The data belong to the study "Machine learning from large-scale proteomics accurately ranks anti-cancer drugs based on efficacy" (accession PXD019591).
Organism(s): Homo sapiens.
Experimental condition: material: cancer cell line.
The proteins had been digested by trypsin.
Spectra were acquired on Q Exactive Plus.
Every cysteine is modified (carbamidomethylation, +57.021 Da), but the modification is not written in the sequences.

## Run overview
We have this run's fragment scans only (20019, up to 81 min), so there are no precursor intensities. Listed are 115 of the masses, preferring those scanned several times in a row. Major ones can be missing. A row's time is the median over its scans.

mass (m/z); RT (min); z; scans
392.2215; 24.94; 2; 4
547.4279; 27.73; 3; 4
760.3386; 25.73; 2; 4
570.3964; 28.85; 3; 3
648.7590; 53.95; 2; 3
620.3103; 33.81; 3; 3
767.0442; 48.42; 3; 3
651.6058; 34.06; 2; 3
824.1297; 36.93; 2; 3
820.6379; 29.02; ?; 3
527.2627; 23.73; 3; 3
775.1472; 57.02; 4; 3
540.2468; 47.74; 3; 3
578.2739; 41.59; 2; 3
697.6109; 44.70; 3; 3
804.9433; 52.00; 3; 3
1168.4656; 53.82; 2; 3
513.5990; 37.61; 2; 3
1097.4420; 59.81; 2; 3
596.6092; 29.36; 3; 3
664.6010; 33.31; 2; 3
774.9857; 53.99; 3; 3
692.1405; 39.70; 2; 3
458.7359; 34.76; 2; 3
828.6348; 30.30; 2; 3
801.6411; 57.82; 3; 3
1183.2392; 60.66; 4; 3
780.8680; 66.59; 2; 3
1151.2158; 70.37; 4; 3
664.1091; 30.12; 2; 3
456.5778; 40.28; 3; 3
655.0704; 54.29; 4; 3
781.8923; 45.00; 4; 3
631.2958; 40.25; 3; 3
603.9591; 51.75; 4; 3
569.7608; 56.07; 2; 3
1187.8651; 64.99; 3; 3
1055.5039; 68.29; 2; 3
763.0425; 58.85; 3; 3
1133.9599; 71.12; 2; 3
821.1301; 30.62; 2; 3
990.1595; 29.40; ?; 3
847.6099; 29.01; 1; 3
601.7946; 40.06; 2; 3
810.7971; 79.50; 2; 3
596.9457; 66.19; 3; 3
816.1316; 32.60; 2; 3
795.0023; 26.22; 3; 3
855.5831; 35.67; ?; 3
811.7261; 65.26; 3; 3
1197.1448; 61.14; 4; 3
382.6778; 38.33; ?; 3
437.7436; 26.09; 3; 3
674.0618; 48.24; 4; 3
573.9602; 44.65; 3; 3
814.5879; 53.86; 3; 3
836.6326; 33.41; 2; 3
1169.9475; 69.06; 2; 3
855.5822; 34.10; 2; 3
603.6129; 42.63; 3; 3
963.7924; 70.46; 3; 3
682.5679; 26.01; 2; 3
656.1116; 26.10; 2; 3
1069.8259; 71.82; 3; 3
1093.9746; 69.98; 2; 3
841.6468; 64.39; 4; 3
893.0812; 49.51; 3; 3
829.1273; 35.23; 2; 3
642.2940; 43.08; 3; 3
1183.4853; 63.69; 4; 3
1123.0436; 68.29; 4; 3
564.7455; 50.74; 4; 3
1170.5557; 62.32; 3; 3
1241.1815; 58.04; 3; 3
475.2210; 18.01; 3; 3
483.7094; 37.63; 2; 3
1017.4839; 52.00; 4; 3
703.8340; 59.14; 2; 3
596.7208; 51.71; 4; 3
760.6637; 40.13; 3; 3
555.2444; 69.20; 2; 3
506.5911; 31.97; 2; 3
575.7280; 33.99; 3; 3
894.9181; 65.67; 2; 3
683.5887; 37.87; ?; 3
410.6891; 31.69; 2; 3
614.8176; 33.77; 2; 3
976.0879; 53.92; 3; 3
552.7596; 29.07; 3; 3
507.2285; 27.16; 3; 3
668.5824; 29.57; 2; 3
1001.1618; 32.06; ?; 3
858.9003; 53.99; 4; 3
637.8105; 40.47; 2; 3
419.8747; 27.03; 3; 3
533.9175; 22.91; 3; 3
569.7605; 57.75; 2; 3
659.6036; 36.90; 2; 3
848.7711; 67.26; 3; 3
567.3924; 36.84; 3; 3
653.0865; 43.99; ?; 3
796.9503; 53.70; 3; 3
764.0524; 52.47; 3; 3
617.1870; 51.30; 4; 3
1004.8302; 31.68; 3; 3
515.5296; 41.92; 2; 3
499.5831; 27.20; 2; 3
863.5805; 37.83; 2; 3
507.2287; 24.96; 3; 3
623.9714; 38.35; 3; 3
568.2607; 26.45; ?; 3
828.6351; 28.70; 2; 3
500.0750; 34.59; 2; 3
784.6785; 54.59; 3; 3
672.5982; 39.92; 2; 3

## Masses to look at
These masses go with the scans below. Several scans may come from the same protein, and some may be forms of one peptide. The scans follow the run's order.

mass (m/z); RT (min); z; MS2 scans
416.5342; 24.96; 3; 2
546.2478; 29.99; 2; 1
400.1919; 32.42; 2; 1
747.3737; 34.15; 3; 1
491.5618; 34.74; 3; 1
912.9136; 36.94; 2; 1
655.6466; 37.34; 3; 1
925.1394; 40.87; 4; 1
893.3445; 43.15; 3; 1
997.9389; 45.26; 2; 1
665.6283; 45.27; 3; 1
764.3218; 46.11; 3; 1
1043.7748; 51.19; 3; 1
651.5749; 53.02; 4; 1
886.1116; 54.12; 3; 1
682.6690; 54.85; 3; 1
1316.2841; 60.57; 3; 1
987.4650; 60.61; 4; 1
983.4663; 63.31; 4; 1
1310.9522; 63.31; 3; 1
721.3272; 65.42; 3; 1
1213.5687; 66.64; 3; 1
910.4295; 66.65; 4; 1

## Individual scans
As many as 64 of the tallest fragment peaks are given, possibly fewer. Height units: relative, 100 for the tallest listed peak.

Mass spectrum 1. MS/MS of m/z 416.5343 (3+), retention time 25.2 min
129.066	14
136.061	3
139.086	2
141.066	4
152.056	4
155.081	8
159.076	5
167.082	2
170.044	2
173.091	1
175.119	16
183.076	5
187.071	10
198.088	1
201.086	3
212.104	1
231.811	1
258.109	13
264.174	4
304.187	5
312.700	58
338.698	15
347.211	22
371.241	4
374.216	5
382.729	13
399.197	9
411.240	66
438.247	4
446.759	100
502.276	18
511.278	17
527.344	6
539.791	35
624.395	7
Candidates, best first: {"AGEAGAS[+79.9663]PPVRR": "99%"}
From: Beta-2-syntrophin (SNTB2, Q13425)
Peaks accounted for:
129.066	14	b2
136.061	3	n/a
139.086	2	n/a
141.066	4	n/a
152.056	4	n/a
155.081	8	n/a
159.076	5	int GE-CO
167.082	2	n/a
170.044	2	n/a
173.091	1	int EA-CO
175.119	16	y1
183.076	5	int EA-H2O
187.071	10	int GE
198.088	1	n/a
201.086	3	int EA
212.104	1	n/a
231.811	1	n/a
258.109	13	b3
264.174	4	y4 2+
304.187	5	y5-NH3 2+
312.700	58	y5 2+
338.698	15	n/a
347.211	22	y6-H3PO4 2+
371.241	4	n/a
374.216	5	n/a
382.729	13	y7-H3PO4 2+
399.197	9	n/a
411.240	66	y8-H3PO4 2+
438.247	4	n/a
446.759	100	y9-H3PO4 2+
502.276	18	n/a
511.278	17	y10-H3PO4 2+
527.344	6	y4
539.791	35	y11-H3PO4 2+
624.395	7	y5

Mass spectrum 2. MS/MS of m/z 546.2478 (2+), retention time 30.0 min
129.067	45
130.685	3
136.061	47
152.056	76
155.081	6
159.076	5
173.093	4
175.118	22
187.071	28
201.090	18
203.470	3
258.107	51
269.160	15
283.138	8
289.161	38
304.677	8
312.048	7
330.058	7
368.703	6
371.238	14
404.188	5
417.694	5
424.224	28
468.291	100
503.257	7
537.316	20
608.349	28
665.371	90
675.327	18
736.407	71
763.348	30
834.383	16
Relative to scan 1, this peptide measures about 156.10 Da lighter. Recurring here: scan 1's b2, b3 and y1. Shifted by that mass: scan 1's y4 to 371.238 (y3 here), y5 to 468.291 (y4 here).
Candidates, best first: {"AGEAGAS[+79.9663]PPVR": "99%"}
From: Beta-2-syntrophin (SNTB2, Q13425)
Peaks accounted for:
129.067	45	b2
130.685	3	n/a
136.061	47	n/a
152.056	76	n/a
155.081	6	n/a
159.076	5	int GE-CO
173.093	4	n/a
175.118	22	y1
187.071	28	int GE
201.090	18	n/a
203.470	3	n/a
258.107	51	b3
269.160	15	y5-H3PO4 2+
283.138	8	n/a
289.161	38	n/a
304.677	8	y6-H3PO4 2+
312.048	7	n/a
330.058	7	n/a
368.703	6	y8-H3PO4 2+
371.238	14	y3
404.188	5	n/a
417.694	5	y8 2+
424.224	28	n/a
468.291	100	y4
503.257	7	n/a
537.316	20	y5-H3PO4
608.349	28	y6-H3PO4
665.371	90	y7-H3PO4
675.327	18	n/a
736.407	71	y8-H3PO4
763.348	30	y7
834.383	16	y8

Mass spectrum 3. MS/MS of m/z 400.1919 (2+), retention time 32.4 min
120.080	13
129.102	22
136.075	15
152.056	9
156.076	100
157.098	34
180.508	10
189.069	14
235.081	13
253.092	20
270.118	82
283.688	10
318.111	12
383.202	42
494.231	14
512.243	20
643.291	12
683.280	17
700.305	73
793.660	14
Candidates, best first: {"VGMEINH": "99%"}
From: SEC23-interacting protein (SEC23IP, Q9Y6Y8)
Peaks accounted for:
120.080	13	n/a
129.102	22	a2
136.075	15	n/a
152.056	9	n/a
156.076	100	y1
157.098	34	b2
180.508	10	n/a
189.069	14	int GM
235.081	13	n/a
253.092	20	y2-NH3
270.118	82	y2
283.688	10	n/a
318.111	12	int GME
383.202	42	y3
494.231	14	y4-H2O
512.243	20	y4
643.291	12	y5
683.280	17	y6-NH3
700.305	73	y6
793.660	14	n/a

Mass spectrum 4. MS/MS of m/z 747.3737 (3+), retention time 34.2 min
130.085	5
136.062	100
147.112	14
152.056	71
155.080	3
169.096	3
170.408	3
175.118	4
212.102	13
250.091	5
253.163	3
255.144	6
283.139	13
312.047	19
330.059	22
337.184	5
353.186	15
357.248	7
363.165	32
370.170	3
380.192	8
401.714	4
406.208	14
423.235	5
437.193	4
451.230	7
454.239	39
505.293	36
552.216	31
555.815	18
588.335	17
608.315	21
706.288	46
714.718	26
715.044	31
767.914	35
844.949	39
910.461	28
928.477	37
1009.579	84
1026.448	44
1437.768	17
Candidates, best first: {"LRS[+79.9663]DPGPPTETPSQRPSPLK": "90%"}
From: FYVE, RhoGEF and PH domain-containing protein 1 (FGD1, P98174)
Peaks accounted for:
130.085	5	y1-NH3
136.062	100	n/a
147.112	14	y1
152.056	71	n/a
155.080	3	int PG
169.096	3	n/a
170.408	3	n/a
175.118	4	n/a
212.102	13	n/a
250.091	5	n/a
253.163	3	b2-NH3
255.144	6	n/a
283.139	13	n/a
312.047	19	n/a
330.059	22	n/a
337.184	5	n/a
353.186	15	b7-H3PO4 2+
357.248	7	y3
363.165	32	n/a
370.170	3	n/a
380.192	8	n/a
401.714	4	b8-H3PO4 2+
406.208	14	n/a
423.235	5	n/a
437.193	4	b3
451.230	7	n/a
454.239	39	b4-H3PO4
505.293	36	y9 2+
552.216	31	b4
555.815	18	y10 2+
588.335	17	n/a
608.315	21	b6-H3PO4
706.288	46	b6
714.718	26	precursor-H3PO4 3+
715.044	31	n/a
767.914	35	y14 2+
844.949	39	y16 2+
910.461	28	n/a
928.477	37	n/a
1009.579	84	y9
1026.448	44	n/a
1437.768	17	y13

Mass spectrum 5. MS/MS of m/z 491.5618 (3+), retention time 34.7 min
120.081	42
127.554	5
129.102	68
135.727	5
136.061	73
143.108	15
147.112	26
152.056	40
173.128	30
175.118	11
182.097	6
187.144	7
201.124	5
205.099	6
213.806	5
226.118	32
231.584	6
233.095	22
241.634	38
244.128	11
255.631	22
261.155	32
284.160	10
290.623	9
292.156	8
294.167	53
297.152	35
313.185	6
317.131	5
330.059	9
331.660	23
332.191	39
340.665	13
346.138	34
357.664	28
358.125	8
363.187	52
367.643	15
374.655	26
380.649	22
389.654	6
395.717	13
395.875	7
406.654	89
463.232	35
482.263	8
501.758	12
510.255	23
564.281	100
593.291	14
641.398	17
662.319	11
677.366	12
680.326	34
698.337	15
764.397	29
Candidates, best first: {"RHS[+79.9663]FTSLTMANK": "99%"}
From: E3 ubiquitin-protein ligase SH3RF1 (SH3RF1, Q7Z6J0)
Peaks accounted for:
120.081	42	imm F
127.554	5	n/a
129.102	68	y1-H2O
135.727	5	n/a
136.061	73	n/a
143.108	15	n/a
147.112	26	y1
152.056	40	n/a
173.128	30	int SL-CO
175.118	11	n/a
182.097	6	b3-H3PO4 2+
187.144	7	n/a
201.124	5	int SL
205.099	6	int TM-CO
213.806	5	n/a
226.118	32	n/a
231.584	6	n/a
233.095	22	int TM
241.634	38	n/a
244.128	11	y2-NH3
255.631	22	b4-H3PO4 2+
261.155	32	y2
284.160	10	n/a
290.623	9	n/a
292.156	8	n/a
294.167	53	b2
297.152	35	n/a
313.185	6	n/a
317.131	5	n/a
330.059	9	n/a
331.660	23	n/a
332.191	39	y3
340.665	13	n/a
346.138	34	b5-H2O 2+
357.664	28	n/a
358.125	8	n/a
363.187	52	b3-H3PO4
367.643	15	n/a
374.655	26	n/a
380.649	22	n/a
389.654	6	b6-H2O 2+
395.717	13	n/a
395.875	7	n/a
406.654	89	n/a
463.232	35	y4
482.263	8	n/a
501.758	12	n/a
510.255	23	b4-H3PO4
564.281	100	y5
593.291	14	n/a
641.398	17	n/a
662.319	11	n/a
677.366	12	y6
680.326	34	n/a
698.337	15	b6-H3PO4
764.397	29	y7

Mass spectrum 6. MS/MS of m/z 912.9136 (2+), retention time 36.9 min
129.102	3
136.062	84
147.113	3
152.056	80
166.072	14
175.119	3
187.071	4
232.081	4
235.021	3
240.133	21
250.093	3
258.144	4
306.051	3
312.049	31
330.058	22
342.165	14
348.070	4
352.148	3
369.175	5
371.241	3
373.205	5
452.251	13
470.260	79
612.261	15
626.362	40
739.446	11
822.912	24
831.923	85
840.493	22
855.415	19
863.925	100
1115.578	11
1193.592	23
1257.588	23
Candidates, best first: {"S[+79.9663]LGEQDQM[+15.9949]TLRPPEK": "99%"}
From: Nestin (NES, P48681)
Peaks accounted for:
129.102	3	y1-H2O
136.062	84	n/a
147.113	3	y1
152.056	80	n/a
166.072	14	n/a
175.119	3	n/a
187.071	4	int GE
232.081	4	n/a
235.021	3	n/a
240.133	21	b3-H3PO4
250.093	3	n/a
258.144	4	y2-H2O
306.051	3	n/a
312.049	31	n/a
330.058	22	n/a
342.165	14	n/a
348.070	4	n/a
352.148	3	n/a
369.175	5	b4-H3PO4
371.241	3	int TLR
373.205	5	y3
452.251	13	y4-H2O
470.260	79	y4
612.261	15	b6-H3PO4
626.362	40	y5
739.446	11	y6
822.912	24	n/a
831.923	85	n/a
840.493	22	y7
855.415	19	n/a
863.925	100	precursor-H3PO4 2+
1115.578	11	y9
1193.592	23	n/a
1257.588	23	b11-H3PO4

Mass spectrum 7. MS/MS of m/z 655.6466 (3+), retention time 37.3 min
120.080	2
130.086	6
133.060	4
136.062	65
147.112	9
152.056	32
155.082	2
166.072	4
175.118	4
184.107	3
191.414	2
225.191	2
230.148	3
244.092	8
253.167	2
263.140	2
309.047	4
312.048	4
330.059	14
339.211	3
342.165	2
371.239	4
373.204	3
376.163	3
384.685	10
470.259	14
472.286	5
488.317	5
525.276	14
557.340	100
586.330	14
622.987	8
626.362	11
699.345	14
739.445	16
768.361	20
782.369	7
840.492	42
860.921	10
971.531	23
Compared with scan 6, this peptide measures about 140.11 Da heavier. Shared peaks include that scan's y1, y3, y4, y5, y6 and y7.
Candidates, best first: {"RS[+79.9663]LGEQDQMTLRPPEK": "99%"}
From: Nestin (NES, P48681)
Peaks accounted for:
120.080	2	n/a
130.086	6	y1-NH3
133.060	4	n/a
136.062	65	n/a
147.112	9	y1
152.056	32	n/a
155.082	2	n/a
166.072	4	n/a
175.118	4	n/a
184.107	3	n/a
191.414	2	n/a
225.191	2	n/a
230.148	3	n/a
244.092	8	int QD
253.167	2	n/a
263.140	2	b5-H3PO4 2+
309.047	4	n/a
312.048	4	n/a
330.059	14	n/a
339.211	3	b3-H3PO4
342.165	2	n/a
371.239	4	int TLR
373.204	3	y3
376.163	3	b6 2+
384.685	10	b7-H3PO4 2+
470.259	14	y4
472.286	5	n/a
488.317	5	n/a
525.276	14	b5-H3PO4
557.340	100	n/a
586.330	14	n/a
622.987	8	precursor-H3PO4 3+
626.362	11	y5
699.345	14	b12-H3PO4 2+
739.445	16	y6
768.361	20	b7-H3PO4
782.369	7	n/a
840.492	42	y7
860.921	10	b15-H3PO4 2+
971.531	23	y8

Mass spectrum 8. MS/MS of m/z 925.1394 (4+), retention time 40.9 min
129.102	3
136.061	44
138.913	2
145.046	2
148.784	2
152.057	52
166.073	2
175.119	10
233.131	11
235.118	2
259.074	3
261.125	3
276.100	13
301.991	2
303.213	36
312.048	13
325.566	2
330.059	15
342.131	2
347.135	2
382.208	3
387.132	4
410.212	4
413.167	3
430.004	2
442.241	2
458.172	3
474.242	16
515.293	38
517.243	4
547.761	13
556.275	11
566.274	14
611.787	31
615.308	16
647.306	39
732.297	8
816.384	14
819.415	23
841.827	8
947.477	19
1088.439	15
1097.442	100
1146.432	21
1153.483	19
Candidates, best first: {"M[+15.9949]LPHAPGVQM[+15.9949]QAIPEDAVHEDS[+79.9663]GDEDGEDPDKR": "90%"}
From: Histone deacetylase 2 (HDAC2, Q92769)
Peaks accounted for:
129.102	3	n/a
136.061	44	n/a
138.913	2	n/a
145.046	2	n/a
148.784	2	n/a
152.057	52	n/a
166.073	2	n/a
175.119	10	y1
233.131	11	a2
235.118	2	int PH
259.074	3	n/a
261.125	3	b2
276.100	13	int QM[+15.9949]
301.991	2	n/a
303.213	36	y2
312.048	13	n/a
325.566	2	n/a
330.059	15	n/a
342.131	2	int PED
347.135	2	int M[+15.9949]QA
382.208	3	int PGVQ
387.132	4	n/a
410.212	4	b8 2+
413.167	3	int PEDA
430.004	2	n/a
442.241	2	n/a
458.172	3	n/a
474.242	16	b9 2+
515.293	38	y4
517.243	4	n/a
547.761	13	b10 2+
556.275	11	n/a
566.274	14	b5
611.787	31	b11 2+
615.308	16	n/a
647.306	39	b12 2+
732.297	8	n/a
816.384	14	y7
819.415	23	b8
841.827	8	y15-H3PO4 2+
947.477	19	b9
1088.439	15	n/a
1097.442	100	y20-H3PO4 2+
1146.432	21	y20 2+
1153.483	19	n/a

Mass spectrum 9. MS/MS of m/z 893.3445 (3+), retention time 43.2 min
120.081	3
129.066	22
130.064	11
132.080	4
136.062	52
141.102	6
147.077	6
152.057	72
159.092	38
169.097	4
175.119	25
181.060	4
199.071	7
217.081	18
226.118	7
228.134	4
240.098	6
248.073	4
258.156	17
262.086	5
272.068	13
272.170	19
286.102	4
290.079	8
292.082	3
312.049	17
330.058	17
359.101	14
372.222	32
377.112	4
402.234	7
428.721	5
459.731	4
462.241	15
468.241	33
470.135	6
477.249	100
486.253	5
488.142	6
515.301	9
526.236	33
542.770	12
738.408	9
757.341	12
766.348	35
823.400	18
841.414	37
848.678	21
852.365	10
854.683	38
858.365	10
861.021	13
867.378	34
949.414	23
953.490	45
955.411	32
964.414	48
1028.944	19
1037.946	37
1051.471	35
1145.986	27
Candidates, best first: {"ECSEFGHSDTCWMPGQSS[+79.9663]PSRR": "80%", "ECSEFGHSDTCWMPGQS[+79.9663]SPSRR": "15%"}
The doubt is over which residue is modified.
From: Isoform 2 of Protocadherin-1 (PCDH1, Q08174-2)
Peaks accounted for, taking the likeliest candidate:
120.081	3	imm F
129.066	22	n/a
130.064	11	n/a
132.080	4	n/a
136.062	52	n/a
141.102	6	n/a
147.077	6	n/a
152.057	72	n/a
159.092	38	imm W
169.097	4	n/a
175.119	25	y1
181.060	4	n/a
199.071	7	int SE-H2O
217.081	18	int SE
226.118	7	n/a
228.134	4	n/a
240.098	6	n/a
248.073	4	n/a
258.156	17	y4 2+
262.086	5	a2
272.068	13	b2-H2O
272.170	19	n/a
286.102	4	n/a
290.079	8	b2
292.082	3	n/a
312.049	17	n/a
330.058	17	n/a
359.101	14	b3-H2O
372.222	32	n/a
377.112	4	b3
402.234	7	n/a
428.721	5	y8-H3PO4 2+
459.731	4	n/a
462.241	15	n/a
468.241	33	n/a
470.135	6	n/a
477.249	100	y9-H3PO4 2+
486.253	5	n/a
488.142	6	b4-H2O
515.301	9	y4
526.236	33	y9 2+
542.770	12	y10-H3PO4 2+
738.408	9	n/a
757.341	12	n/a
766.348	35	y13-H3PO4 2+
823.400	18	n/a
841.414	37	n/a
848.678	21	n/a
852.365	10	n/a
854.683	38	n/a
858.365	10	n/a
861.021	13	n/a
867.378	34	y15-H3PO4 2+
949.414	23	n/a
953.490	45	y9-H3PO4
955.411	32	n/a
964.414	48	y17-H3PO4 2+
1028.944	19	n/a
1037.946	37	y18-H3PO4 2+
1051.471	35	y9
1145.986	27	y20-H3PO4 2+

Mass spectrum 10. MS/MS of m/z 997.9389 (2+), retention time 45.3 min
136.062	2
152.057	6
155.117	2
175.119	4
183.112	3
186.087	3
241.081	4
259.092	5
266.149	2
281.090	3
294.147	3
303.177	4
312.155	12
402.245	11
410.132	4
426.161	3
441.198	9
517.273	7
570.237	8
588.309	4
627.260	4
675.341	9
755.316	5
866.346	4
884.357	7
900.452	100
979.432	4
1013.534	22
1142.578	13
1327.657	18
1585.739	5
Candidates, best first: {"S[+79.9663]LEEEGQELPQSADVQR": "99%"}
From: Nestin (NES, P48681)
Peaks accounted for:
136.062	2	n/a
152.057	6	n/a
155.117	2	n/a
175.119	4	y1
183.112	3	b2-H3PO4
186.087	3	int GQ
241.081	4	int EE-H2O
259.092	5	int EE
266.149	2	n/a
281.090	3	b2
294.147	3	n/a
303.177	4	y2
312.155	12	b3-H3PO4
402.245	11	y3
410.132	4	b3
426.161	3	n/a
441.198	9	b4-H3PO4
517.273	7	y4
570.237	8	b5-H3PO4
588.309	4	y5
627.260	4	b6-H3PO4
675.341	9	y6
755.316	5	b7-H3PO4
866.346	4	n/a
884.357	7	b8-H3PO4
900.452	100	y8
979.432	4	n/a
1013.534	22	y9
1142.578	13	y10
1327.657	18	y12
1585.739	5	y14

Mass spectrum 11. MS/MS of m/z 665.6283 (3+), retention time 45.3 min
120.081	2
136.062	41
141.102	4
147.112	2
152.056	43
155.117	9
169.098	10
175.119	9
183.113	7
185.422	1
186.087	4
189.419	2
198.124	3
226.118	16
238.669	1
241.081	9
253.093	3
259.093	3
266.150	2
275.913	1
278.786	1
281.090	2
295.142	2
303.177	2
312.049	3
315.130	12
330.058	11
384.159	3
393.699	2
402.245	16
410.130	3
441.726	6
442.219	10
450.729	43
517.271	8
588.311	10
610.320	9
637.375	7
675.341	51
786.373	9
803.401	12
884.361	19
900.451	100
Same neutral mass as scan 10, at another charge and at about the same time. Recurring here: that scan's b3, y1, y2, y3, y4, y5, y6 and y8.
Candidates, best first: {"S[+79.9663]LEEEGQELPQSADVQR": "99%"}
From: Nestin (NES, P48681)
Peaks accounted for:
120.081	2	n/a
136.062	41	n/a
141.102	4	n/a
147.112	2	n/a
152.056	43	n/a
155.117	9	n/a
169.098	10	n/a
175.119	9	y1
183.113	7	b2-H3PO4
185.422	1	n/a
186.087	4	int GQ
189.419	2	n/a
198.124	3	int PQ-CO
226.118	16	int PQ
238.669	1	n/a
241.081	9	int EE-H2O
253.093	3	a2
259.093	3	int EE
266.150	2	n/a
275.913	1	n/a
278.786	1	n/a
281.090	2	b2
295.142	2	n/a
303.177	2	y2
312.049	3	n/a
315.130	12	int EGQ
330.058	11	n/a
384.159	3	n/a
393.699	2	n/a
402.245	16	y3
410.130	3	b3
441.726	6	y8-H2O 2+
442.219	10	y8-NH3 2+
450.729	43	y8 2+
517.271	8	y4
588.311	10	y5
610.320	9	n/a
637.375	7	n/a
675.341	51	y6
786.373	9	y7-NH3
803.401	12	y7
884.361	19	b8-H3PO4
900.451	100	y8

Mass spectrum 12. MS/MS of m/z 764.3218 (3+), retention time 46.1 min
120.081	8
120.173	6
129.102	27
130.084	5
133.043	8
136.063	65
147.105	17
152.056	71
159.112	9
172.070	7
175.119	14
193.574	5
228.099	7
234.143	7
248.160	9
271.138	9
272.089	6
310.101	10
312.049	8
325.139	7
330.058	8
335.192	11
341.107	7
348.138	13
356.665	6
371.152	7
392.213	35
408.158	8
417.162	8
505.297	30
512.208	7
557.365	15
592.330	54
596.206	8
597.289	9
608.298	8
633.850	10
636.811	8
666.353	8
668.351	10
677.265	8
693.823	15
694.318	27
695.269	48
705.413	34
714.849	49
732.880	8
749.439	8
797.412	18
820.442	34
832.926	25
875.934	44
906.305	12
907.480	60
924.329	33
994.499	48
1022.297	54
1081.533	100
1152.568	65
Candidates, best first: {"KGSS[+79.9663]S[+79.9663]SVCSVASSSDISLGSTK": "20%", "KGS[+79.9663]S[+79.9663]SSVCSVASSSDISLGSTK": "15%", "KGS[+79.9663]SS[+79.9663]SVCSVASSSDISLGSTK": "15%", "KGSS[+79.9663]SS[+79.9663]VCSVASSSDISLGSTK": "15%", "other": "35%"}
The doubt is over which residue is modified.
From: E3 ubiquitin-protein ligase HECTD1 (HECTD1, Q9ULT8), if the peptide is right
Peaks accounted for, taking the likeliest candidate:
120.081	8	n/a
120.173	6	n/a
129.102	27	y1-H2O
130.084	5	y1-NH3
133.043	8	imm C(cam)
136.063	65	n/a
147.105	17	n/a
152.056	71	n/a
159.112	9	n/a
172.070	7	n/a
175.119	14	n/a
193.574	5	n/a
228.099	7	n/a
234.143	7	n/a
248.160	9	y2
271.138	9	n/a
272.089	6	n/a
310.101	10	n/a
312.049	8	n/a
325.139	7	n/a
330.058	8	n/a
335.192	11	y3
341.107	7	n/a
348.138	13	b7-H3PO4 2+
356.665	6	n/a
371.152	7	n/a
392.213	35	y4
408.158	8	n/a
417.162	8	n/a
505.297	30	y5
512.208	7	n/a
557.365	15	n/a
592.330	54	y6
596.206	8	b6-H3PO4
597.289	9	n/a
608.298	8	n/a
633.850	10	n/a
636.811	8	n/a
666.353	8	n/a
668.351	10	n/a
677.265	8	n/a
693.823	15	n/a
694.318	27	n/a
695.269	48	b7-H3PO4
705.413	34	y7
714.849	49	n/a
732.880	8	n/a
749.439	8	n/a
797.412	18	n/a
820.442	34	y8
832.926	25	n/a
875.934	44	n/a
906.305	12	n/a
907.480	60	y9
924.329	33	n/a
994.499	48	y10
1022.297	54	b9-H2O
1081.533	100	y11
1152.568	65	y12

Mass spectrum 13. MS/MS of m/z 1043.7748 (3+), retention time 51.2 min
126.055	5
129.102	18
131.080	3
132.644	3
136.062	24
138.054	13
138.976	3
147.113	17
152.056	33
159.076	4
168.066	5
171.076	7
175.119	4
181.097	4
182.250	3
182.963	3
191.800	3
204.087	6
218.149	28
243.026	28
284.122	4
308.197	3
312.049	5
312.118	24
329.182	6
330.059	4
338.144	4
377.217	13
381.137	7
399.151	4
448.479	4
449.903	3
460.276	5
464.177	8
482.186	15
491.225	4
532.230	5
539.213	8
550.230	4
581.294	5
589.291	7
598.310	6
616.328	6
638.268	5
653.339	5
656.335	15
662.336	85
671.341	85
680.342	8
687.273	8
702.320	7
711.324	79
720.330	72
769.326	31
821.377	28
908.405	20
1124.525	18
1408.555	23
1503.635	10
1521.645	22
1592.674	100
Candidates, best first: {"[-17.0265]-QEASTGQSPEDHASLAPPLS[+79.9663]PDHSS[+79.9663]LEAK": "45%", "[-17.0265]-QEASTGQSPEDHASLAPPLS[+79.9663]PDHS[+79.9663]SLEAK": "45%"}
The doubt is over which residue is modified.
From: Nestin (NES, P48681)
Peaks accounted for, taking the likeliest candidate:
126.055	5	n/a
129.102	18	y1-H2O
131.080	3	n/a
132.644	3	n/a
136.062	24	n/a
138.054	13	n/a
138.976	3	n/a
147.113	17	y1
152.056	33	n/a
159.076	4	n/a
168.066	5	n/a
171.076	7	n/a
175.119	4	n/a
181.097	4	n/a
182.250	3	n/a
182.963	3	n/a
191.800	3	n/a
204.087	6	n/a
218.149	28	y2
243.026	28	n/a
284.122	4	a3
308.197	3	int PPL
312.049	5	n/a
312.118	24	b3
329.182	6	y3-H2O
330.059	4	n/a
338.144	4	n/a
377.217	13	n/a
381.137	7	b4-H2O
399.151	4	b4
448.479	4	n/a
449.903	3	n/a
460.276	5	y4
464.177	8	n/a
482.186	15	b5-H2O
491.225	4	n/a
532.230	5	y9 2+
539.213	8	b6-H2O
550.230	4	n/a
581.294	5	n/a
589.291	7	n/a
598.310	6	n/a
616.328	6	y6-H3PO4
638.268	5	n/a
653.339	5	n/a
656.335	15	n/a
662.336	85	n/a
671.341	85	n/a
680.342	8	n/a
687.273	8	int PPLS[+79.9663]PD
702.320	7	n/a
711.324	79	n/a
720.330	72	y13-H3PO4 2+
769.326	31	y13 2+
821.377	28	n/a
908.405	20	n/a
1124.525	18	n/a
1408.555	23	b14
1503.635	10	b15-H2O
1521.645	22	b15
1592.674	100	b16

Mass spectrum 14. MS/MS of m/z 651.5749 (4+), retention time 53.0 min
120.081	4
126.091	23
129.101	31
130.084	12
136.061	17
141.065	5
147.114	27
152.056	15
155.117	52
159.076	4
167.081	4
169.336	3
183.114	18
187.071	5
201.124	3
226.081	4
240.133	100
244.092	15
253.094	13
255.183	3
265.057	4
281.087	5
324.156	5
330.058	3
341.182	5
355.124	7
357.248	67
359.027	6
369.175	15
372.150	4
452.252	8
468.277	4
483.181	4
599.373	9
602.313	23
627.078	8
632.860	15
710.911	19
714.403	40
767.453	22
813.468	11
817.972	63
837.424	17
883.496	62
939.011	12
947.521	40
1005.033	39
Candidates, best first: {"S[+79.9663]LGEQDQMTLRPPEKVDLEPLK": "99%"}
From: Nestin (NES, P48681)
Peaks accounted for:
120.081	4	n/a
126.091	23	n/a
129.101	31	y1-H2O
130.084	12	y1-NH3
136.061	17	n/a
141.065	5	n/a
147.114	27	y1
152.056	15	n/a
155.117	52	n/a
159.076	4	int GE-CO
167.081	4	n/a
169.336	3	n/a
183.114	18	b2-H3PO4
187.071	5	int GE
201.124	3	n/a
226.081	4	n/a
240.133	100	b3-H3PO4
244.092	15	int QD
253.094	13	a2
255.183	3	n/a
265.057	4	n/a
281.087	5	b2
324.156	5	int PPE
330.058	3	n/a
341.182	5	n/a
355.124	7	n/a
357.248	67	y3
359.027	6	n/a
369.175	15	b4-H3PO4
372.150	4	int QDQ
452.252	8	int PPEK
468.277	4	y4-H2O
483.181	4	n/a
599.373	9	y5
602.313	23	n/a
627.078	8	precursor-H3PO4 4+
632.860	15	y11 2+
710.911	19	y12 2+
714.403	40	y6
767.453	22	y13 2+
813.468	11	y7
817.972	63	y14 2+
837.424	17	n/a
883.496	62	y15 2+
939.011	12	y16-NH3 2+
947.521	40	y16 2+
1005.033	39	y17 2+

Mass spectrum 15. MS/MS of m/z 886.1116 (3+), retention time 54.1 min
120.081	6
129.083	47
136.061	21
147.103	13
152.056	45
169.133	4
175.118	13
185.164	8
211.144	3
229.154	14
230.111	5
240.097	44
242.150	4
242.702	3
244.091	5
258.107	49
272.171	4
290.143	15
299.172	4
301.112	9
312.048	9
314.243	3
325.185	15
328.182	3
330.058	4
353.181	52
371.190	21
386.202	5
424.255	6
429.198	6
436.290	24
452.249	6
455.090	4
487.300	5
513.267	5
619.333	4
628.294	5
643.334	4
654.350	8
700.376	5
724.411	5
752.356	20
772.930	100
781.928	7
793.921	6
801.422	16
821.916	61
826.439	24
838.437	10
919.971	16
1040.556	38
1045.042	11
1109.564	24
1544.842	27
Candidates, best first: {"EQLVDQGIMPPLKS[+79.9663]PAAFHEQIK": "99%"}
From: Myocardin-related transcription factor B (MRTFB, Q9ULH7)
Peaks accounted for:
120.081	6	imm F
129.083	47	n/a
136.061	21	n/a
147.103	13	n/a
152.056	45	n/a
169.133	4	n/a
175.118	13	n/a
185.164	8	n/a
211.144	3	int PL
229.154	14	n/a
230.111	5	a2
240.097	44	b2-H2O
242.150	4	int QL
242.702	3	n/a
244.091	5	int DQ
258.107	49	b2
272.171	4	n/a
290.143	15	n/a
299.172	4	int QGI
301.112	9	int DQG
312.048	9	n/a
314.243	3	n/a
325.185	15	n/a
328.182	3	int LVD
330.058	4	n/a
353.181	52	b3-H2O
371.190	21	b3
386.202	5	n/a
424.255	6	n/a
429.198	6	n/a
436.290	24	int PPLK
452.249	6	b4-H2O
455.090	4	n/a
487.300	5	n/a
513.267	5	n/a
619.333	4	y11-H3PO4 2+
628.294	5	n/a
643.334	4	n/a
654.350	8	y5
700.376	5	n/a
724.411	5	n/a
752.356	20	b7-H2O
772.930	100	y14-H3PO4 2+
781.928	7	n/a
793.921	6	n/a
801.422	16	y6
821.916	61	y14 2+
826.439	24	n/a
838.437	10	n/a
919.971	16	n/a
1040.556	38	y9
1045.042	11	y19-H3PO4 2+
1109.564	24	y10-H3PO4
1544.842	27	y14-H3PO4

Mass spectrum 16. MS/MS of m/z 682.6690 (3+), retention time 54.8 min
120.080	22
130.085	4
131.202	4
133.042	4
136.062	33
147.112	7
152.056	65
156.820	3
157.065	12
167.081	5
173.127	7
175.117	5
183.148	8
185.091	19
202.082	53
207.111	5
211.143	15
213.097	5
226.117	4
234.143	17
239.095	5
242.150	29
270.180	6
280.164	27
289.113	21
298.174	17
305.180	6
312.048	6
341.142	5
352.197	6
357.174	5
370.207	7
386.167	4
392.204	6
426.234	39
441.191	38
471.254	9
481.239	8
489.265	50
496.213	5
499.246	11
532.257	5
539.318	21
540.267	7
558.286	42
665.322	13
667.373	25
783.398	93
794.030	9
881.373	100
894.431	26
Candidates, best first: {"SNSPLPSIQLQPQS[+79.9663]PSASK": "98%"}
From: Isoform 2 of Protocadherin-1 (PCDH1, Q08174-2) (or a close relative)
Peaks accounted for:
120.080	22	n/a
130.085	4	y1-NH3
131.202	4	n/a
133.042	4	n/a
136.062	33	n/a
147.112	7	y1
152.056	65	n/a
156.820	3	n/a
157.065	12	n/a
167.081	5	int SP-H2O
173.127	7	n/a
175.117	5	n/a
183.148	8	int PL-CO
185.091	19	int SP
202.082	53	b2
207.111	5	n/a
211.143	15	int PL
213.097	5	n/a
226.117	4	int QP
234.143	17	y2
239.095	5	n/a
242.150	29	int IQ
270.180	6	n/a
280.164	27	int SPL-H2O
289.113	21	b3
298.174	17	int SPL
305.180	6	y3
312.048	6	n/a
341.142	5	n/a
352.197	6	n/a
357.174	5	n/a
370.207	7	int QLQ
386.167	4	b4
392.204	6	y8-H3PO4 2+
426.234	39	int PSIQ
441.191	38	y8 2+
471.254	9	y5-H2O
481.239	8	b5-H2O
489.265	50	y5
496.213	5	y9-H2O 2+
499.246	11	b5
532.257	5	n/a
539.318	21	int PSIQL
540.267	7	n/a
558.286	42	y6-H3PO4
665.322	13	b7-H2O
667.373	25	int PSIQLQ
783.398	93	y8-H3PO4
794.030	9	n/a
881.373	100	y8
894.431	26	n/a

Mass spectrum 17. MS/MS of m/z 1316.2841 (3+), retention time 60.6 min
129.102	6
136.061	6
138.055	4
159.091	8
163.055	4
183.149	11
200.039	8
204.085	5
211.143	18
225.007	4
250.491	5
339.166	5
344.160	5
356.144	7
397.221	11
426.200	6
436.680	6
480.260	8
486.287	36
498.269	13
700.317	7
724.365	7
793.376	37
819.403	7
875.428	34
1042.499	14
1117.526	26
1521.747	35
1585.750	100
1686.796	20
Candidates, best first: {"SAGQENLETLKS[+79.9663]PETQAPLWTPEEINQGAM[+15.9949]NPLEK": "45%", "SAGQENLET[+79.9663]LKSPETQAPLWTPEEINQGAM[+15.9949]NPLEK": "5%", "SAGQENLETLKSPET[+79.9663]QAPLWTPEEINQGAM[+15.9949]NPLEK": "5%", "other": "45%"}
The doubt is over which residue is modified.
From: Nestin (NES, P48681), if the peptide is right
Peaks accounted for, taking the likeliest candidate:
129.102	6	y1-H2O
136.061	6	n/a
138.055	4	n/a
159.091	8	imm W
163.055	4	n/a
183.149	11	int PL-CO
200.039	8	n/a
204.085	5	n/a
211.143	18	int PL
225.007	4	n/a
250.491	5	n/a
339.166	5	n/a
344.160	5	b4
356.144	7	int PEE
397.221	11	int PLW
426.200	6	n/a
436.680	6	n/a
480.260	8	n/a
486.287	36	y4
498.269	13	int PLWT
700.317	7	b7
724.365	7	int PLWTPE
793.376	37	y14 2+
819.403	7	n/a
875.428	34	y8
1042.499	14	n/a
1117.526	26	y10
1521.747	35	y14-CH4SO
1585.750	100	y14
1686.796	20	y15

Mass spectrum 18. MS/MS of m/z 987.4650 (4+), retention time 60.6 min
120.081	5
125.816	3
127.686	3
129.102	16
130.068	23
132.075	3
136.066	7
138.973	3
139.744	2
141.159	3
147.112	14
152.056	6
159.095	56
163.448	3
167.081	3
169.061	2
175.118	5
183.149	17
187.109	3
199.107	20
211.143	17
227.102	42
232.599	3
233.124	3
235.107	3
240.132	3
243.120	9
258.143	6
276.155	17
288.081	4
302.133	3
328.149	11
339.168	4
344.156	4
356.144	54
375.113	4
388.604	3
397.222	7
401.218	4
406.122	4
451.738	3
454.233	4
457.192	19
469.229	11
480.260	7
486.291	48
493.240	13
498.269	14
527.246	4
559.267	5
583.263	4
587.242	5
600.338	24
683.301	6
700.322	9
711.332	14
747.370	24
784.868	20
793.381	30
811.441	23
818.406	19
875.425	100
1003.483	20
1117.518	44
Candidates, best first: {"SAGQENLETLKS[+79.9663]PETQAPLWTPEEINQGAM[+15.9949]NPLEK": "60%", "SAGQENLETLKSPETQAPLWT[+79.9663]PEEINQGAM[+15.9949]NPLEK": "15%", "SAGQENLET[+79.9663]LKSPETQAPLWTPEEINQGAM[+15.9949]NPLEK": "10%", "SAGQENLETLKSPET[+79.9663]QAPLWTPEEINQGAM[+15.9949]NPLEK": "5%"}
The doubt is over which residue is modified.
From: Nestin (NES, P48681)
Peaks accounted for, taking the likeliest candidate:
120.081	5	n/a
125.816	3	n/a
127.686	3	n/a
129.102	16	y1-H2O
130.068	23	y2-NH3 2+
132.075	3	n/a
136.066	7	n/a
138.973	3	n/a
139.744	2	n/a
141.159	3	n/a
147.112	14	y1
152.056	6	n/a
159.095	56	n/a
163.448	3	n/a
167.081	3	n/a
169.061	2	n/a
175.118	5	n/a
183.149	17	int PL-CO
187.109	3	n/a
199.107	20	int TP
211.143	17	int PL
227.102	42	int PE
232.599	3	n/a
233.124	3	n/a
235.107	3	n/a
240.132	3	n/a
243.120	9	n/a
258.143	6	y2-H2O
276.155	17	y2
288.081	4	n/a
302.133	3	n/a
328.149	11	int PET
339.168	4	n/a
344.156	4	b4
356.144	54	int PEE
375.113	4	n/a
388.604	3	n/a
397.222	7	int PLW
401.218	4	int LWT
406.122	4	n/a
451.738	3	n/a
454.233	4	n/a
457.192	19	int TPEE
469.229	11	int PEEI
480.260	7	n/a
486.291	48	y4
493.240	13	y9-H2O 2+
498.269	14	int PLWT
527.246	4	int PETQA
559.267	5	y10 2+
583.263	4	n/a
587.242	5	b6
600.338	24	y5
683.301	6	b7-NH3
700.322	9	b7
711.332	14	int PEEINQ
747.370	24	y6
784.868	20	y14-NH3 2+
793.381	30	y14 2+
811.441	23	n/a
818.406	19	y7
875.425	100	y8
1003.483	20	y9
1117.518	44	y10

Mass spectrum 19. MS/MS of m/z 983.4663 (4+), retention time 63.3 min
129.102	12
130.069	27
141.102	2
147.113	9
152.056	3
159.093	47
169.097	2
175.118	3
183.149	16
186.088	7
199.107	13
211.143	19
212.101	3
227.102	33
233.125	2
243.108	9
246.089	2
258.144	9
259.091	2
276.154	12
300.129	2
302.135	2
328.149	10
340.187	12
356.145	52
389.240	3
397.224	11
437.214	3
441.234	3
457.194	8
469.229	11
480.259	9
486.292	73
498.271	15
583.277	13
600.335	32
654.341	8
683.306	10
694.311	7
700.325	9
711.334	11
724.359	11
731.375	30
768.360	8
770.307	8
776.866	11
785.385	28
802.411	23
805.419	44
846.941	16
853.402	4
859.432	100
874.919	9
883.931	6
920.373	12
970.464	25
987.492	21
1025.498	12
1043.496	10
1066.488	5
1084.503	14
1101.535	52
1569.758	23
Candidates, best first: {"SAGQENLETLKS[+79.9663]PETQAPLWTPEEINQGAMNPLEK": "75%", "SAGQENLETLKSPET[+79.9663]QAPLWTPEEINQGAMNPLEK": "10%", "other": "15%"}
The doubt is over which residue is modified.
From: Nestin (NES, P48681)
Peaks accounted for, taking the likeliest candidate:
129.102	12	y1-H2O
130.069	27	y2-NH3 2+
141.102	2	int AP-CO
147.113	9	y1
152.056	3	n/a
159.093	47	imm W
169.097	2	int AP
175.118	3	n/a
183.149	16	int PL-CO
186.088	7	int GQ
199.107	13	int TP
211.143	19	int PL
212.101	3	int NP
227.102	33	int PE
233.125	2	n/a
243.108	9	int NQ
246.089	2	int MN
258.144	9	y2-H2O
259.091	2	int EE
276.154	12	y2
300.129	2	int NQG
302.135	2	n/a
328.149	10	int PET
340.187	12	int PLE
356.145	52	int PEE
389.240	3	y3
397.224	11	int PLW
437.214	3	n/a
441.234	3	n/a
457.194	8	int TPEE
469.229	11	int PEEI
480.259	9	n/a
486.292	73	y4
498.271	15	int PLWT
583.277	13	n/a
600.335	32	y5
654.341	8	n/a
683.306	10	n/a
694.311	7	n/a
700.325	9	b7
711.334	11	int PEEINQ
724.359	11	n/a
731.375	30	y6
768.360	8	n/a
770.307	8	n/a
776.866	11	y14-NH3 2+
785.385	28	y14 2+
802.411	23	y7
805.419	44	n/a
846.941	16	n/a
853.402	4	n/a
859.432	100	y8
874.919	9	n/a
883.931	6	b17-H3PO4 2+
920.373	12	n/a
970.464	25	y9-NH3
987.492	21	y9
1025.498	12	b10-H2O
1043.496	10	b10
1066.488	5	n/a
1084.503	14	y10-NH3
1101.535	52	y10
1569.758	23	y14

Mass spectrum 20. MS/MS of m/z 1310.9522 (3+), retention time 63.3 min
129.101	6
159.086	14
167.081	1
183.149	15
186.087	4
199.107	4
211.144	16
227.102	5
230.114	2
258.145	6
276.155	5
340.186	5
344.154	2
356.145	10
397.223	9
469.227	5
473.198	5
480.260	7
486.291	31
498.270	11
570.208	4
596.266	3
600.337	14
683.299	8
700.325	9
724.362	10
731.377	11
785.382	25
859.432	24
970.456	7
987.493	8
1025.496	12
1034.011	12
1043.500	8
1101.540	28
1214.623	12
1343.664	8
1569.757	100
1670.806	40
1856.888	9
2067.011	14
Candidates, best first: {"SAGQENLETLKS[+79.9663]PETQAPLWTPEEINQGAMNPLEK": "80%", "SAGQENLETLKSPET[+79.9663]QAPLWTPEEINQGAMNPLEK": "15%"}
The doubt is over which residue is modified.
From: Nestin (NES, P48681)
Peaks accounted for, taking the likeliest candidate:
129.101	6	y1-H2O
159.086	14	n/a
167.081	1	n/a
183.149	15	int PL-CO
186.087	4	int GQ
199.107	4	int TP
211.144	16	int PL
227.102	5	int PE
230.114	2	int TQ
258.145	6	y2-H2O
276.155	5	y2
340.186	5	int PLE
344.154	2	b4
356.145	10	int PEE
397.223	9	int PLW
469.227	5	int PEEI
473.198	5	b5
480.260	7	n/a
486.291	31	y4
498.270	11	int PLWT
570.208	4	b6-NH3
596.266	3	n/a
600.337	14	y5
683.299	8	b7-NH3
700.325	9	b7
724.362	10	int PLWTPE
731.377	11	y6
785.382	25	y14 2+
859.432	24	y8
970.456	7	y9-NH3
987.493	8	y9
1025.496	12	b10-H2O
1034.011	12	y18 2+
1043.500	8	b10
1101.540	28	y10
1214.623	12	y11
1343.664	8	y12
1569.757	100	y14
1670.806	40	y15
1856.888	9	y16
2067.011	14	y18

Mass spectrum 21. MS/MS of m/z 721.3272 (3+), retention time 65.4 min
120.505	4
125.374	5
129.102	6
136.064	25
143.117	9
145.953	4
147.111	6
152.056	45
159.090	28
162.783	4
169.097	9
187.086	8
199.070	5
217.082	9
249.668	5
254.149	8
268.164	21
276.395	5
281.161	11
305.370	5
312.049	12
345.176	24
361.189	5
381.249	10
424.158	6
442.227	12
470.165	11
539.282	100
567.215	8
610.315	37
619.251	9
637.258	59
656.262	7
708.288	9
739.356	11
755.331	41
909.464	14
Candidates, best first: {"EGWDPAVLASEGLEAPPS[+79.9663]EK": "90%"}
From: Nestin (NES, P48681)
Peaks accounted for:
120.505	4	n/a
125.374	5	n/a
129.102	6	y1-H2O
136.064	25	n/a
143.117	9	n/a
145.953	4	n/a
147.111	6	y1
152.056	45	n/a
159.090	28	imm W
162.783	4	n/a
169.097	9	int PA
187.086	8	n/a
199.070	5	int SE-H2O
217.082	9	int SE
249.668	5	n/a
254.149	8	n/a
268.164	21	int PAV
276.395	5	n/a
281.161	11	n/a
305.370	5	n/a
312.049	12	n/a
345.176	24	y3-H3PO4
361.189	5	n/a
381.249	10	int PAVL
424.158	6	n/a
442.227	12	y4-H3PO4
470.165	11	b4-H2O
539.282	100	y5-H3PO4
567.215	8	b5-H2O
610.315	37	y6-H3PO4
619.251	9	y5-H2O
637.258	59	y5
656.262	7	b6
708.288	9	y6
739.356	11	y7-H3PO4
755.331	41	b7
909.464	14	y9-H3PO4

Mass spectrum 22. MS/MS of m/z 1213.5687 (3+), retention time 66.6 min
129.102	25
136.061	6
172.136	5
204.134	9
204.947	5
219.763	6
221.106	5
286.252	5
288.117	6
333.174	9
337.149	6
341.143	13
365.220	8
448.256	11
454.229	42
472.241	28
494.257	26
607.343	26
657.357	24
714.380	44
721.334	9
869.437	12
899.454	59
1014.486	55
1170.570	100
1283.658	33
Candidates, best first: {"EDKVPGPLEIPS[+79.9663]GMEDAGPGADIIGVN[+0.9840]GQGPNLEGK": "90%"}
From: Nestin (NES, P48681)
Peaks accounted for:
129.102	25	y1-H2O
136.061	6	n/a
172.136	5	n/a
204.134	9	y2
204.947	5	n/a
219.763	6	n/a
221.106	5	n/a
286.252	5	n/a
288.117	6	n/a
333.174	9	y3
337.149	6	n/a
341.143	13	int DAGP
365.220	8	int PGPL
448.256	11	n/a
454.229	42	b4-H2O
472.241	28	b4
494.257	26	int PGPLE
607.343	26	int PGPLEI
657.357	24	y6
714.380	44	y7
721.334	9	n/a
869.437	12	n/a
899.454	59	y9
1014.486	55	y10
1170.570	100	y12
1283.658	33	y13

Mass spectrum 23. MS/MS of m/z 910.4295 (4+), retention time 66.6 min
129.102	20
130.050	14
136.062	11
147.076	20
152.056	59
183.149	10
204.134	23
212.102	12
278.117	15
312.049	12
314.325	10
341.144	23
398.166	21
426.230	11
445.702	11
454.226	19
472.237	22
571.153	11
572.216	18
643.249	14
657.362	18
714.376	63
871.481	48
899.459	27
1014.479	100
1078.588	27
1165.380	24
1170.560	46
Same neutral mass as scan 22, in a different charge state and at about the same time. Recurring here: that scan's b4, y2, y6, y7, y9, y10 and y12.
Candidates, best first: {"EDKVPGPLEIPS[+79.9663]GMEDAGPGADIIGVN[+0.9840]GQGPNLEGK": "60%", "other": "40%"}
From: Nestin (NES, P48681), if the peptide is right
Peaks accounted for:
129.102	20	y1-H2O
130.050	14	n/a
136.062	11	n/a
147.076	20	n/a
152.056	59	n/a
183.149	10	n/a
204.134	23	y2
212.102	12	int PN
278.117	15	n/a
312.049	12	n/a
314.325	10	n/a
341.144	23	int DAGP
398.166	21	n/a
426.230	11	n/a
445.702	11	n/a
454.226	19	b4-H2O
472.237	22	b4
571.153	11	n/a
572.216	18	n/a
643.249	14	n/a
657.362	18	y6
714.376	63	y7
871.481	48	n/a
899.459	27	y9
1014.479	100	y10
1078.588	27	b10
1165.380	24	n/a
1170.560	46	y12

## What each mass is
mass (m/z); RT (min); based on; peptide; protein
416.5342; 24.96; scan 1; AGEAGAS[+79.9663]PPVRR; SNTB2
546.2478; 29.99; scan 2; AGEAGAS[+79.9663]PPVR; SNTB2
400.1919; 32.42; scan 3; VGMEINH; SEC23IP
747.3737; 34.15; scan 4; LRS[+79.9663]DPGPPTETPSQRPSPLK; FGD1
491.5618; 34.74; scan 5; RHS[+79.9663]FTSLTMANK; SH3RF1
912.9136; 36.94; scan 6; S[+79.9663]LGEQDQM[+15.9949]TLRPPEK; NES
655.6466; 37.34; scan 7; RS[+79.9663]LGEQDQMTLRPPEK; NES
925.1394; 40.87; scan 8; M[+15.9949]LPHAPGVQM[+15.9949]QAIPEDAVHEDS[+79.9663]GDEDGEDPDKR; HDAC2
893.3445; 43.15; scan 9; ECSEFGHSDTCWMPGQSS[+79.9663]PSRR (site uncertain); PCDH1
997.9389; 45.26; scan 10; S[+79.9663]LEEEGQELPQSADVQR; NES
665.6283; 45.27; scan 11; S[+79.9663]LEEEGQELPQSADVQR; NES
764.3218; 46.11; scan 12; KGSS[+79.9663]S[+79.9663]SVCSVASSSDISLGSTK (only a guess); HECTD1, if the peptide is right
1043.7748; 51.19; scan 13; [-17.0265]-QEASTGQSPEDHASLAPPLS[+79.9663]PDHSS[+79.9663]LEAK (site uncertain); NES
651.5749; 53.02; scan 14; S[+79.9663]LGEQDQMTLRPPEKVDLEPLK; NES
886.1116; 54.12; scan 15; EQLVDQGIMPPLKS[+79.9663]PAAFHEQIK; MRTFB
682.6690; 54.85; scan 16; SNSPLPSIQLQPQS[+79.9663]PSASK; PCDH1 (or a close relative)
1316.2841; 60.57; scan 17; SAGQENLETLKS[+79.9663]PETQAPLWTPEEINQGAM[+15.9949]NPLEK (only a guess); NES, if the peptide is right
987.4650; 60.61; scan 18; SAGQENLETLKS[+79.9663]PETQAPLWTPEEINQGAM[+15.9949]NPLEK (site uncertain); NES
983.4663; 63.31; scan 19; SAGQENLETLKS[+79.9663]PETQAPLWTPEEINQGAMNPLEK (site uncertain); NES
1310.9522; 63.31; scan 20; SAGQENLETLKS[+79.9663]PETQAPLWTPEEINQGAMNPLEK (site uncertain); NES
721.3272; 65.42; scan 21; EGWDPAVLASEGLEAPPS[+79.9663]EK; NES
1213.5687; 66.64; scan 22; EDKVPGPLEIPS[+79.9663]GMEDAGPGADIIGVN[+0.9840]GQGPNLEGK; NES
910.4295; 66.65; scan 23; EDKVPGPLEIPS[+79.9663]GMEDAGPGADIIGVN[+0.9840]GQGPNLEGK (uncertain); NES, if the peptide is right

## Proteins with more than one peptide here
- Scans 1 and 2: 2 peptides of Beta-2-syntrophin (SNTB2, Q13425). These scans cover residues 104-115 of its 540 residues.
- Scans 6, 7, 10, 11, 13, 14, 18, 19, 20, 21 and 22: 8 peptides of Nestin (NES, P48681). These scans cover residues 452-480, 767-789, 831-865, 934-950, 1330-1349 and 1510-1545 of its 1621 residues. Scans 17 and 23 may belong here too.
- Scans 9 and 16: 2 peptides of Isoform 2 of Protocadherin-1 (PCDH1, Q08174-2). These scans cover residues 971-989 and 1123-1144 of its 1237 residues. 1 of the peptides could also come from a close relative.